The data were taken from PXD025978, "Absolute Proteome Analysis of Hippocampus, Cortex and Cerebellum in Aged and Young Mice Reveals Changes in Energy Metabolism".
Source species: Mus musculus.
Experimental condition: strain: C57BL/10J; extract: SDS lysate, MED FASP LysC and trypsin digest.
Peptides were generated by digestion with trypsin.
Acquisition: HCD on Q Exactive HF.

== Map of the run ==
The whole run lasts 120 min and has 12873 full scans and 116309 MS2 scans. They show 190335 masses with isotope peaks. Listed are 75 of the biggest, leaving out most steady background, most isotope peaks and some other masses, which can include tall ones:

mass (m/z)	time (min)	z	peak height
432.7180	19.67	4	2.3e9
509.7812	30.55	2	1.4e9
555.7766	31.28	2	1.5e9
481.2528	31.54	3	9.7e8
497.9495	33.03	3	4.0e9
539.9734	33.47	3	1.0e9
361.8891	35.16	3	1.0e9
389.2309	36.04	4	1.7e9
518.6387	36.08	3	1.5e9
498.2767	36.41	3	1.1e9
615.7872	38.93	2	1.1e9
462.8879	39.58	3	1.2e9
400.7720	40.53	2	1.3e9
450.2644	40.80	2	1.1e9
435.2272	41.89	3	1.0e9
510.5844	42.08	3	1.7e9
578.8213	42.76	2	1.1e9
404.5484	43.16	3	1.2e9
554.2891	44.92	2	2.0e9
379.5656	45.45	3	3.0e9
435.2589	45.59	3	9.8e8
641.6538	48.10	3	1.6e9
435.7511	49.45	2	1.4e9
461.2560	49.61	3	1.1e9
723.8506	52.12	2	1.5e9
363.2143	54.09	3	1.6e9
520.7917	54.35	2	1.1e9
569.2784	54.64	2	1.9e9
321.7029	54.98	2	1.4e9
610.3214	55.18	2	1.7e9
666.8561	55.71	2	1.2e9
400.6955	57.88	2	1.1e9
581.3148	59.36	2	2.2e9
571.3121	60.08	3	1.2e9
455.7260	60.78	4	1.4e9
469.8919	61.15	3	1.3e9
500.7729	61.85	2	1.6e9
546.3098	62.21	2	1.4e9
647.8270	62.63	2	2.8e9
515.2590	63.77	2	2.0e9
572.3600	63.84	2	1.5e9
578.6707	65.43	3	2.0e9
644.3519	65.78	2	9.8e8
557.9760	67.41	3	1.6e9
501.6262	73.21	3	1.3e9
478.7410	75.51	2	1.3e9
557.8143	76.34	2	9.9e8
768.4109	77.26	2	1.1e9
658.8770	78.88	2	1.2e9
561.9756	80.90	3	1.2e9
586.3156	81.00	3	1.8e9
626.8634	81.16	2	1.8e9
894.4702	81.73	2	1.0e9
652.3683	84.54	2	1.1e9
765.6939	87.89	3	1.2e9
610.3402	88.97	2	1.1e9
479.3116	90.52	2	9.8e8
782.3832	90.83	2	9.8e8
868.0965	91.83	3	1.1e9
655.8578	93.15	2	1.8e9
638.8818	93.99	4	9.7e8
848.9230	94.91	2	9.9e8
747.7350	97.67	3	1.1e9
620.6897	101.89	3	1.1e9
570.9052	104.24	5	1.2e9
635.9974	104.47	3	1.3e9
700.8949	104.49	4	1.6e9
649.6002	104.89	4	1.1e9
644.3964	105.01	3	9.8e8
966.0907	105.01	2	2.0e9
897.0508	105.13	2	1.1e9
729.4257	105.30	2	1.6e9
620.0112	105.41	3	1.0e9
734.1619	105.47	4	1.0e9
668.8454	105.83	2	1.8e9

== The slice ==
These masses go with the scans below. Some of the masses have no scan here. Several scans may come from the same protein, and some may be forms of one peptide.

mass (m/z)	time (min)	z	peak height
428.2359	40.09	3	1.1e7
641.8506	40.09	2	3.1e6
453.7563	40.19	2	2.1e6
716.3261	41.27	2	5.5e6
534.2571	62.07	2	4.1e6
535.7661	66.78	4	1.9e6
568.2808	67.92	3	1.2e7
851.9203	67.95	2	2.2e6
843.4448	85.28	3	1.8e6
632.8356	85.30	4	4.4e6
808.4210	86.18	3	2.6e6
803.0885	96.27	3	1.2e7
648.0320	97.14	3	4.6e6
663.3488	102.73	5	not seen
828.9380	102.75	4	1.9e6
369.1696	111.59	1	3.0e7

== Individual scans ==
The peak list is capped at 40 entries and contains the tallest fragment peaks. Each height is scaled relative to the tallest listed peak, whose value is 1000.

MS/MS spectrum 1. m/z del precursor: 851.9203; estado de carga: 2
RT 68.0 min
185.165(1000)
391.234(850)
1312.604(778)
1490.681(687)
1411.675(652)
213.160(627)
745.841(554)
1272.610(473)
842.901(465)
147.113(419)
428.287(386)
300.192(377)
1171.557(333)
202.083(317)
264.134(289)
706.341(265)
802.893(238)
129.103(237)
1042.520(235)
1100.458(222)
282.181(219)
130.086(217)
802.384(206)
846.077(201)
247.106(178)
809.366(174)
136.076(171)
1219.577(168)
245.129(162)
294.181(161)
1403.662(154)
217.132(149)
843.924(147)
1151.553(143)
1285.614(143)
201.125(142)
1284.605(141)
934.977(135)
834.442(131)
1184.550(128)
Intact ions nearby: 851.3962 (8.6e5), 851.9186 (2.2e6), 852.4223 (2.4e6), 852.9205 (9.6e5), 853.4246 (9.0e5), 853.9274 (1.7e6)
Assignment: VLSMTETCRYQPFK, secure
Matched peaks: 147.113 (y1) | 294.181 (y2) | 391.234 (y3) | 1042.520 (y8) | 1171.557 (y9) | 1272.610 (y10) | 1490.681 (y12) | 745.841 (y12^2) | 802.384 (y13^2) | 213.160 (b2) | 300.192 (b3) | 1184.550 (b10) | 1312.604 (b11) | 129.103 (y1-H2O) | 130.086 (y1-NH3) | 282.181 (b3-H2O) | 185.165 (a2) | 1284.605 (a11) | 201.125 (int LS) | 217.132 (int PF-CO) | 245.129 (int PF) | 136.076 (Imm-Y) | 1285.614 (a11 M+1)

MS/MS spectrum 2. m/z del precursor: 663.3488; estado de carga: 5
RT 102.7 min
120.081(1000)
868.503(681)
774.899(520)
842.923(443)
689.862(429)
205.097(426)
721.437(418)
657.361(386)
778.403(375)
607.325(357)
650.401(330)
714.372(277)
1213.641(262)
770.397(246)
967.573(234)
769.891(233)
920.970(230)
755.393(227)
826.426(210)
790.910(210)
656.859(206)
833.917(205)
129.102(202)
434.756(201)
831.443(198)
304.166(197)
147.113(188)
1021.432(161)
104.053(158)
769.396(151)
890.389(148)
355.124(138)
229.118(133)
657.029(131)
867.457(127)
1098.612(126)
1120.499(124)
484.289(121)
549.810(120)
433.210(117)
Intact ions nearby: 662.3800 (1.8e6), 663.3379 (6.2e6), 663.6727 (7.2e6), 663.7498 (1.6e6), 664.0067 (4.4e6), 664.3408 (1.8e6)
Assignment: NASNDIVRHGGSLGLGLAAMGTARQDVYDLLK, uncertain
Matched peaks: 147.113 (y1) | 689.862 (y12^2) | 755.393 (y13^2) | 790.910 (y14^2) | 826.426 (y15^2) | 774.899 (b16^2) | 831.443 (b17^2) | 129.102 (y1-H2O) | 1213.641 (y24-NH3^2) | 484.289 (int DIVR) | 104.053 (Imm-M)
Apparently also in the isolation window: FGVEQDVDMVFASFIRK, charge 3, m/z 663.34; its peaks: 205.097 (b2) | 304.166 (b3) | 433.210 (b4) | 650.401 (y5) | 721.437 (y6) | 868.503 (y7) | 890.389 (b8) | 967.573 (y8) | 1021.432 (b9) | 1098.612 (y9) | 1120.499 (b10)

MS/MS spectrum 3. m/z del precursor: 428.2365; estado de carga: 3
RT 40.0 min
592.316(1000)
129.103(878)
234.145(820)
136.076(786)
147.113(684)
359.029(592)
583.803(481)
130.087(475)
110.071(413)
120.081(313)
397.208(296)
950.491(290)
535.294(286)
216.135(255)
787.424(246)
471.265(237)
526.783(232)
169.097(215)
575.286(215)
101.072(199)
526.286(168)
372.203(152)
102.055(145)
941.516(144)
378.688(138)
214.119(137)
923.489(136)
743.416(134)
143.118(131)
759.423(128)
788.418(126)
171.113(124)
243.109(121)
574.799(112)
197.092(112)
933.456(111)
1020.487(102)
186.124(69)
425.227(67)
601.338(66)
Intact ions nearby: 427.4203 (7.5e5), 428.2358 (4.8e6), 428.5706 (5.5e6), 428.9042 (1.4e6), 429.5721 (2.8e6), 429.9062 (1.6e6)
Assignment: VNQFRQLYSK, secure
Matched peaks: 147.113 (y1) | 234.145 (y2) | 397.208 (y3) | 941.516 (y7) | 471.265 (y7^2) | 535.294 (y8^2) | 592.316 (y9^2) | 214.119 (b2) | 129.103 (y1-H2O) | 130.087 (y1-NH3) | 216.135 (y2-H2O) | 526.286 (y8-H2O^2) | 526.783 (y8-NH3^2) | 583.803 (y9-NH3^2) | 197.092 (b2-NH3) | 186.124 (a2) | 243.109 (int NQ) | 101.072 (Imm-Q) | 120.081 (Imm-F) | 136.076 (Imm-Y)

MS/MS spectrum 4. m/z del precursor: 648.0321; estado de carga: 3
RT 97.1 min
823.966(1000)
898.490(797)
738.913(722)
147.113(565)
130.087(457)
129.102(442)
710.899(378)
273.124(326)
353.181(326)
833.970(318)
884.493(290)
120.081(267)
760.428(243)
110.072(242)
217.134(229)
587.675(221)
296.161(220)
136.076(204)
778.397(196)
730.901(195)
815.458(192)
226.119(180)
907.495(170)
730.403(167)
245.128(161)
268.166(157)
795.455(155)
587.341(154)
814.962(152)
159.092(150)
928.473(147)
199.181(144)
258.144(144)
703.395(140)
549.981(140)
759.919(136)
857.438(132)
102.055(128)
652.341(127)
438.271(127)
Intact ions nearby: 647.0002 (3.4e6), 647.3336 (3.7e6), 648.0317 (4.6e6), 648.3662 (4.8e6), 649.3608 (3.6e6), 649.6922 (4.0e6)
Assignment: (pyro)-QAIGIALETRRLDVFEK, secure
Matched peaks: 147.113 (y1) | 703.395 (y11^2) | 738.913 (y12^2) | 795.455 (y13^2) | 823.966 (y14^2) | 587.341 (y15^3) | 296.161 (b3) | 353.181 (b4) | 710.899 (b13^2) | 760.428 (b14^2) | 833.970 (b15^2) | 898.490 (b16^2) | 129.102 (y1-H2O) | 130.087 (y1-NH3) | 258.144 (y2-H2O) | 730.403 (y12-NH3^2) | 814.962 (y14-H2O^2) | 815.458 (y14-NH3^2) | 268.166 (a3) | 102.055 (Imm-E) | 120.081 (Imm-F) | 587.675 (y15^3 M+1) | 730.901 (y12-NH3^2 M+1)

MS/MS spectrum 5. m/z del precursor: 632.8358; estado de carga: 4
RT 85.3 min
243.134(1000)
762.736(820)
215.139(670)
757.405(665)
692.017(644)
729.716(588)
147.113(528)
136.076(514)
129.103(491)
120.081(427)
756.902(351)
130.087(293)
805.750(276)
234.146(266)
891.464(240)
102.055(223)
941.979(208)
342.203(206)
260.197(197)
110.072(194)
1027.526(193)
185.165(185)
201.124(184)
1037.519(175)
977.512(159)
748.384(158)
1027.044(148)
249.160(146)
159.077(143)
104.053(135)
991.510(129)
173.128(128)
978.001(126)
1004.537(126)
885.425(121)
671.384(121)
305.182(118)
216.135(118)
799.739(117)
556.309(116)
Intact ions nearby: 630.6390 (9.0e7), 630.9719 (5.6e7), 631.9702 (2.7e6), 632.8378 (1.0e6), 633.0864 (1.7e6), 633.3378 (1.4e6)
Assignment: IEVLYEDEGFRSRQFAALVASK, probable
Matched peaks: 147.113 (y1) | 234.146 (y2) | 305.182 (y3) | 556.309 (y15^3) | 891.464 (y16^2) | 1037.519 (y18^2) | 692.017 (y18^3) | 729.716 (y19^3) | 762.736 (y20^3) | 805.750 (y21^3) | 243.134 (b2) | 342.203 (b3) | 129.103 (y1-H2O) | 130.087 (y1-NH3) | 216.135 (y2-H2O) | 215.139 (a2) | 159.077 (int AS) | 102.055 (Imm-E) | 120.081 (Imm-F) | 136.076 (Imm-Y)

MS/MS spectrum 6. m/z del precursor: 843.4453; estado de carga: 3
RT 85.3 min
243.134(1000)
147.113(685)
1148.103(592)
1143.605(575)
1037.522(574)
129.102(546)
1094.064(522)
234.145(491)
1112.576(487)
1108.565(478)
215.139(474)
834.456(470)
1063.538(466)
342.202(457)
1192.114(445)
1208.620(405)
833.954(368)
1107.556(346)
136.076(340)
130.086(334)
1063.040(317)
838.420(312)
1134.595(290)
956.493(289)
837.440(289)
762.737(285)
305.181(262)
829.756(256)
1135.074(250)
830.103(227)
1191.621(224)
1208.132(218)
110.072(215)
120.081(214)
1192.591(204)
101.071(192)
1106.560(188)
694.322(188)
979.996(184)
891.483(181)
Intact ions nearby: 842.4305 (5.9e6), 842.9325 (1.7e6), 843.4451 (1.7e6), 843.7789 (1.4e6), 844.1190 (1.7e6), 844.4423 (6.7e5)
The same neutral mass as scan 5, at another charge and at about the same time. Shared peaks include that scan's b2, b3, y1, y2, y3, y18^2 and y20^3.
Assignment: IEVLYEDEGFRSRQFAALVASK, probable
Matched peaks: 147.113 (y1) | 234.145 (y2) | 305.181 (y3) | 833.954 (y15^2) | 1037.522 (y18^2) | 1094.064 (y19^2) | 1143.605 (y20^2) | 762.737 (y20^3) | 1208.132 (y21^2) | 243.134 (b2) | 342.202 (b3) | 1063.040 (b18^2) | 1112.576 (b19^2) | 1148.103 (b20^2) | 1191.621 (b21^2) | 129.102 (y1-H2O) | 130.086 (y1-NH3) | 1134.595 (y20-H2O^2) | 1135.074 (y20-NH3^2) | 215.139 (a2) | 837.440 (precursor-H2O^3) | 101.071 (Imm-Q) | 120.081 (Imm-F) | 136.076 (Imm-Y) | 834.456 (y15^2 M+1) | 1063.538 (b18^2 M+1) | 1192.114 (b21^2 M+1)

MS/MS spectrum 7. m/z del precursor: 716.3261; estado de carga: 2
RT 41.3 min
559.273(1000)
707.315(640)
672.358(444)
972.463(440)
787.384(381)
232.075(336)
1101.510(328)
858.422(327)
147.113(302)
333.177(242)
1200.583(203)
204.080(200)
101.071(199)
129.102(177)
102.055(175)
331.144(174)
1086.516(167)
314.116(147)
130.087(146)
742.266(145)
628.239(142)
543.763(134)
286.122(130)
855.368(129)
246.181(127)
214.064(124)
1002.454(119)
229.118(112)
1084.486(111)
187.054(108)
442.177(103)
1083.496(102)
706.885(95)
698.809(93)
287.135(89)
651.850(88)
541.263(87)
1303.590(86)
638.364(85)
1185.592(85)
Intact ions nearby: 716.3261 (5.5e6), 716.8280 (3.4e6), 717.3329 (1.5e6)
Assignment: QCVENADLPEGEK, secure
Matched peaks: 147.113 (y1) | 333.177 (y3) | 559.273 (y5) | 672.358 (y6) | 787.384 (y7) | 858.422 (y8) | 972.463 (y9) | 1101.510 (y10) | 1200.583 (y11) | 1303.590 (y12) | 232.075 (b2) | 331.144 (b3) | 129.102 (y1-H2O) | 130.087 (y1-NH3) | 541.263 (y5-H2O) | 1083.496 (y10-H2O) | 1084.486 (y10-NH3) | 214.064 (b2-H2O) | 314.116 (b3-NH3) | 442.177 (b4-H2O) | 628.239 (b6-NH3) | 855.368 (b8-H2O) | 101.071 (a1) | 204.080 (a2) | 707.315 (precursor-H2O^2) | 229.118 (int VE) | 102.055 (Imm-E)

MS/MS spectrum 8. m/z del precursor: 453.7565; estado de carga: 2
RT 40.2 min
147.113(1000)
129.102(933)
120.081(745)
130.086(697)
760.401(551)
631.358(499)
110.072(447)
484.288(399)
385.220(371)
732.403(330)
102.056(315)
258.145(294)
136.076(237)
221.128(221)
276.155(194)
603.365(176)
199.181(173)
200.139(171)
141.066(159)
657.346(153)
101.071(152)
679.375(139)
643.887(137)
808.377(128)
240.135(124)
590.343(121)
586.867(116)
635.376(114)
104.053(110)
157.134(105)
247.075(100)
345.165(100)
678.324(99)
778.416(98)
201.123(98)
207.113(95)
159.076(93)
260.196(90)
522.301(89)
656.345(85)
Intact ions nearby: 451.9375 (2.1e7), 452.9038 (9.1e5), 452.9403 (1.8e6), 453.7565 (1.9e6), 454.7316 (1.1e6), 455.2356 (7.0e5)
Assignment: RLDVFEK, probable
Matched peaks: 147.113 (y1) | 276.155 (y2) | 385.220 (b3) | 484.288 (b4) | 631.358 (b5) | 760.401 (b6) | 129.102 (y1-H2O) | 130.086 (y1-NH3) | 258.145 (y2-H2O) | 603.365 (a5) | 732.403 (a6) | 102.056 (Imm-E) | 120.081 (Imm-F)

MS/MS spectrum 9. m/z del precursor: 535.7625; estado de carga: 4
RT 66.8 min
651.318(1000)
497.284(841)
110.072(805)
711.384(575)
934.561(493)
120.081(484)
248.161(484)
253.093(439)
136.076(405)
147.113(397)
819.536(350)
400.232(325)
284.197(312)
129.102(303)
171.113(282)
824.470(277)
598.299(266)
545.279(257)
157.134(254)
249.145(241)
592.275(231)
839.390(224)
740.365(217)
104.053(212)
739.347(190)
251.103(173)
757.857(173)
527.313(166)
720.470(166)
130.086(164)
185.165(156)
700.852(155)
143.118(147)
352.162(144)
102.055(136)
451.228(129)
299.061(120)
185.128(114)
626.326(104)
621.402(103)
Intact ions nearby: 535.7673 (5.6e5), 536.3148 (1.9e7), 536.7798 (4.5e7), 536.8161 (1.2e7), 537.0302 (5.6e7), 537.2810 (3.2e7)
Assignment: SRLDSRTCVAPDVFAENMK isolated at M+1, probable
Matched peaks: 147.113 (y1) | 592.275 (y5) | 739.347 (y6) | 545.279 (b10^2) | 651.318 (b12^2) | 700.852 (b13^2) | 129.102 (y1-H2O) | 130.086 (y1-NH3) | 102.055 (Imm-E) | 104.053 (Imm-M) | 120.081 (Imm-F)

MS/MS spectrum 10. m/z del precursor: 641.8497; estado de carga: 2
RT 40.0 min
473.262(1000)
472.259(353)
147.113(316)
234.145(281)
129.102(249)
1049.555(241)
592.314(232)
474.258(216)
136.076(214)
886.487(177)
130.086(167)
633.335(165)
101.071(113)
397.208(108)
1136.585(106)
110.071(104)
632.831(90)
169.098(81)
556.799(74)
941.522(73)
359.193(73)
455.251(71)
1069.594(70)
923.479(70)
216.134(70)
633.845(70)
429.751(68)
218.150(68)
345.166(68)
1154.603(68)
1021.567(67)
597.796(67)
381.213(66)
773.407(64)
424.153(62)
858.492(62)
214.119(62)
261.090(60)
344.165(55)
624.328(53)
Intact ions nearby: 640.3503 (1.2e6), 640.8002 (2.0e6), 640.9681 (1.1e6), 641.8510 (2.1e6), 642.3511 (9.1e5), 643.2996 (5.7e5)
The same neutral mass as scan 3, in a different charge state and at about the same time. Recurring here: scan 3's b2, y1, y2, y3, y7 and y9^2.
Assignment: VNQFRQLYSK, secure
Matched peaks: 147.113 (y1) | 234.145 (y2) | 397.208 (y3) | 941.522 (y7) | 592.314 (y9^2) | 214.119 (b2) | 773.407 (b6) | 886.487 (b7) | 1049.555 (b8) | 1136.585 (b9) | 129.102 (y1-H2O) | 130.086 (y1-NH3) | 216.134 (y2-H2O) | 858.492 (a7) | 633.335 (precursor-NH3^2) | 101.071 (Imm-Q) | 136.076 (Imm-Y)

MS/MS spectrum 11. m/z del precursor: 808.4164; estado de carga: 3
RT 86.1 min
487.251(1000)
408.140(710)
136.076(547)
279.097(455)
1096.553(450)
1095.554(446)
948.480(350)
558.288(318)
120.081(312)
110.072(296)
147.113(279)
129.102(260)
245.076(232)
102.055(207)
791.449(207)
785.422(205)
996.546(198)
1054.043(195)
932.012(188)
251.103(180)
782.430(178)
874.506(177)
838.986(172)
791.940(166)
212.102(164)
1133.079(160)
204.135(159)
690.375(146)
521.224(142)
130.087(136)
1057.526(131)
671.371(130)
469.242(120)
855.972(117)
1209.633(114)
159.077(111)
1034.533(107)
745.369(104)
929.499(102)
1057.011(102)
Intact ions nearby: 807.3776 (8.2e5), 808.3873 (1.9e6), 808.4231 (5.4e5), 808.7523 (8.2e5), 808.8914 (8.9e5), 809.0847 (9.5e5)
Assignment: EPEPNFQLLDNPARVM(ox)PAQLK, uncertain; alternatively GTGTDEDALIEILTTRSSRQMK isolated at M+1, outside chance
The fragments do not clearly separate these candidates.
Matched peaks under the best match: 147.113 (y1) | 791.449 (y14^2) | 129.102 (y1-H2O) | 130.087 (y1-NH3) | 785.422 (y7-NH3) | 782.430 (y14-H2O^2) | 102.055 (a1) | 120.081 (Imm-F)

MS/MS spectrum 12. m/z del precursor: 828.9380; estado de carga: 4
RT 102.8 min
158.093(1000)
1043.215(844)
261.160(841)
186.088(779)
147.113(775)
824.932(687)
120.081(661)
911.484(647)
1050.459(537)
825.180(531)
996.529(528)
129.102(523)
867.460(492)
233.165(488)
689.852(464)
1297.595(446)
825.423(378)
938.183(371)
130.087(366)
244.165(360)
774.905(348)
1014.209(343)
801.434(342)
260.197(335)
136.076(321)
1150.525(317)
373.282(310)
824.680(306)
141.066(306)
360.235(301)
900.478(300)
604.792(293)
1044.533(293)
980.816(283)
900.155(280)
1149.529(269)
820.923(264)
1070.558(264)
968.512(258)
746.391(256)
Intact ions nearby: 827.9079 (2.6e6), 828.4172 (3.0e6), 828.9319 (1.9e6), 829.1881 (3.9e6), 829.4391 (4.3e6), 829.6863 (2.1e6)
Assignment: NASNDIVRHGGSLGLGLAAMGTARQDVYDLLK, probable
Matched peaks: 147.113 (y1) | 260.197 (y2) | 373.282 (y3) | 911.484 (y17^2) | 996.529 (y19^2) | 900.155 (y26^3) | 1014.209 (y29^3) | 1043.215 (y30^3) | 186.088 (b2) | 604.792 (b12^2) | 689.852 (b14^2) | 746.391 (b15^2) | 774.905 (b16^2) | 980.816 (b29^3) | 129.102 (y1-H2O) | 130.087 (y1-NH3) | 158.093 (a2) | 824.680 (precursor-NH3^4) | 136.076 (Imm-Y) | 824.932 (precursor-NH3^4 M+1) | 825.180 (precursor-NH3^4 M+2)

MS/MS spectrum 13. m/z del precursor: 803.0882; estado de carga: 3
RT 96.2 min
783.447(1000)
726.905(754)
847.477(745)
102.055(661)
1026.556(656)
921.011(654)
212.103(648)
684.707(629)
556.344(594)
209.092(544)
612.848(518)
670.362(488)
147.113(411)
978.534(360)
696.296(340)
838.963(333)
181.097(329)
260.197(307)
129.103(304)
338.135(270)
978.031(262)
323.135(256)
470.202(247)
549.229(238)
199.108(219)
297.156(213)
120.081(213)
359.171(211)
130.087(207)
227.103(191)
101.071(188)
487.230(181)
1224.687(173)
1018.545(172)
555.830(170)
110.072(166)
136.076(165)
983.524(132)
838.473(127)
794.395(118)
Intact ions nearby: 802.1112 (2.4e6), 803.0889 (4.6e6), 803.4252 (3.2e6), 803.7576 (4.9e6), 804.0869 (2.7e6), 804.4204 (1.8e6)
Assignment: EPEPNFQLLDNPARVMPAQLK, secure
Matched peaks: 147.113 (y1) | 260.197 (y2) | 556.344 (y5) | 555.830 (y10^2) | 1224.687 (y11) | 612.848 (y11^2) | 670.362 (y12^2) | 726.905 (y13^2) | 783.447 (y14^2) | 847.477 (y15^2) | 921.011 (y16^2) | 978.031 (y17^2) | 1026.556 (y18^2) | 684.707 (y18^3) | 227.103 (b2) | 129.103 (y1-H2O) | 130.087 (y1-NH3) | 838.473 (y15-H2O^2) | 838.963 (y15-NH3^2) | 209.092 (b2-H2O) | 338.135 (b3-H2O) | 549.229 (b5-H2O) | 696.296 (b6-H2O) | 102.055 (a1) | 199.108 (a2) | 212.103 (int PN) | 297.156 (int PAQ) | 359.171 (int PNF) | 487.230 (int PNFQ) | 101.071 (Imm-Q) | 120.081 (Imm-F) | 978.534 (y17^2 M+1)

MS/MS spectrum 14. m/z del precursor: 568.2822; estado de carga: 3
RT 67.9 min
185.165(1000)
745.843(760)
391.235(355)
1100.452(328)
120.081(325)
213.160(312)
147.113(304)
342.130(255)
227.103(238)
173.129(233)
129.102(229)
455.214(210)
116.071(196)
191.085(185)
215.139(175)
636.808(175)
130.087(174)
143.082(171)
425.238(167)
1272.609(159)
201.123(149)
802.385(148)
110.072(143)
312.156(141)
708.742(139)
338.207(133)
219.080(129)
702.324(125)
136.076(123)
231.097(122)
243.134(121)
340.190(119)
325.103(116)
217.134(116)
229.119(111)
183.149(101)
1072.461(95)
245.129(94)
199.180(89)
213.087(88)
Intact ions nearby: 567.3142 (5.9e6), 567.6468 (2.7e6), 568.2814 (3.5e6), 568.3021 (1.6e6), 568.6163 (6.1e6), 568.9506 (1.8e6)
Same neutral mass as scan 1, at another charge and at about the same time. The peaks in common include that scan's b2, y1, y3, y10, y12^2 and y13^2.
Assignment: VLSMTETCRYQPFK, probable
Matched peaks: 147.113 (y1) | 391.235 (y3) | 1272.609 (y10) | 636.808 (y10^2) | 702.324 (y11^2) | 745.843 (y12^2) | 802.385 (y13^2) | 213.160 (b2) | 129.102 (y1-H2O) | 130.087 (y1-NH3) | 185.165 (a2) | 173.129 (int LS-CO) | 191.085 (int SM-CO) | 201.123 (int LS) | 213.087 (int TE-H2O) | 217.134 (int PF-CO) | 219.080 (int SM) | 231.097 (int TE) | 245.129 (int PF) | 120.081 (Imm-F) | 136.076 (Imm-Y)

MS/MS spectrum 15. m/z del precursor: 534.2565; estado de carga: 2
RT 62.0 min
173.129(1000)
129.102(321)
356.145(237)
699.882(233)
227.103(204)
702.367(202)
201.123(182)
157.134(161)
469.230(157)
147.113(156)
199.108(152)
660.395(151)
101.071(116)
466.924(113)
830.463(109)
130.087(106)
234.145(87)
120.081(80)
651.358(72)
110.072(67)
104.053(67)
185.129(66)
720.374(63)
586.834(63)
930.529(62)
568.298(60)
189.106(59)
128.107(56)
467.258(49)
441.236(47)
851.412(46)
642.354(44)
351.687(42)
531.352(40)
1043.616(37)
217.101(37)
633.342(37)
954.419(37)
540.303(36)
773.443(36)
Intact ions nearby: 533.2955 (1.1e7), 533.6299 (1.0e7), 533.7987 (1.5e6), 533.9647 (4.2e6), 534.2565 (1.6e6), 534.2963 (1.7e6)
Assignment: LCMSLMQNK, secure
Matched peaks: 147.113 (y1) | 633.342 (y5) | 720.374 (y6) | 851.412 (y7) | 954.419 (y8) | 217.101 (b2) | 129.102 (y1-H2O) | 130.087 (y1-NH3) | 702.367 (y6-H2O) | 351.687 (y6-H2O^2) | 189.106 (a2) | 101.071 (Imm-Q) | 104.053 (Imm-M)

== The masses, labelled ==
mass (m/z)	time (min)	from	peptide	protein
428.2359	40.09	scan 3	VNQFRQLYSK	Psmd1
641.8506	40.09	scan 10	VNQFRQLYSK	Psmd1
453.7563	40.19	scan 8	RLDVFEK	Psmd1
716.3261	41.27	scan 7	QCVENADLPEGEK	Psmd1
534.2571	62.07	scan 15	LCMSLMQNK	Psmd1
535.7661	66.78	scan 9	SRLDSRTCVAPDVFAENMK isolated at M+1	Hmgcs1
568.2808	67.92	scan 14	VLSMTETCRYQPFK	Psmd1
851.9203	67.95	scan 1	VLSMTETCRYQPFK	Psmd1
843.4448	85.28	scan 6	IEVLYEDEGFRSRQFAALVASK	Psmd1
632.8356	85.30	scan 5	IEVLYEDEGFRSRQFAALVASK	Psmd1
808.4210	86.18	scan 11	EPEPNFQLLDNPARVM(ox)PAQLK (uncertain)	Psmd1, if the peptide is right
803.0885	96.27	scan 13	EPEPNFQLLDNPARVMPAQLK	Psmd1
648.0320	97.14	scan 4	(pyro)-QAIGIALETRRLDVFEK	Psmd1
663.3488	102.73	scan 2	NASNDIVRHGGSLGLGLAAMGTARQDVYDLLK (uncertain)	Psmd1, if the peptide is right
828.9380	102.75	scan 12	NASNDIVRHGGSLGLGLAAMGTARQDVYDLLK	Psmd1
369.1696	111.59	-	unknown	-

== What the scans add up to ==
- Scans 1, 3, 4, 5, 6, 7, 8, 10, 12, 13, 14 and 15: 9 peptides of 26S proteasome non-ATPase regulatory subunit 1 (Psmd1, Q3TXS7). These scans cover residues 45-66, 111-123, 149-165, 183-191, 467-498, 706-715 and 870-904 of its 953 residues. Scans 2 and 11 may belong here too.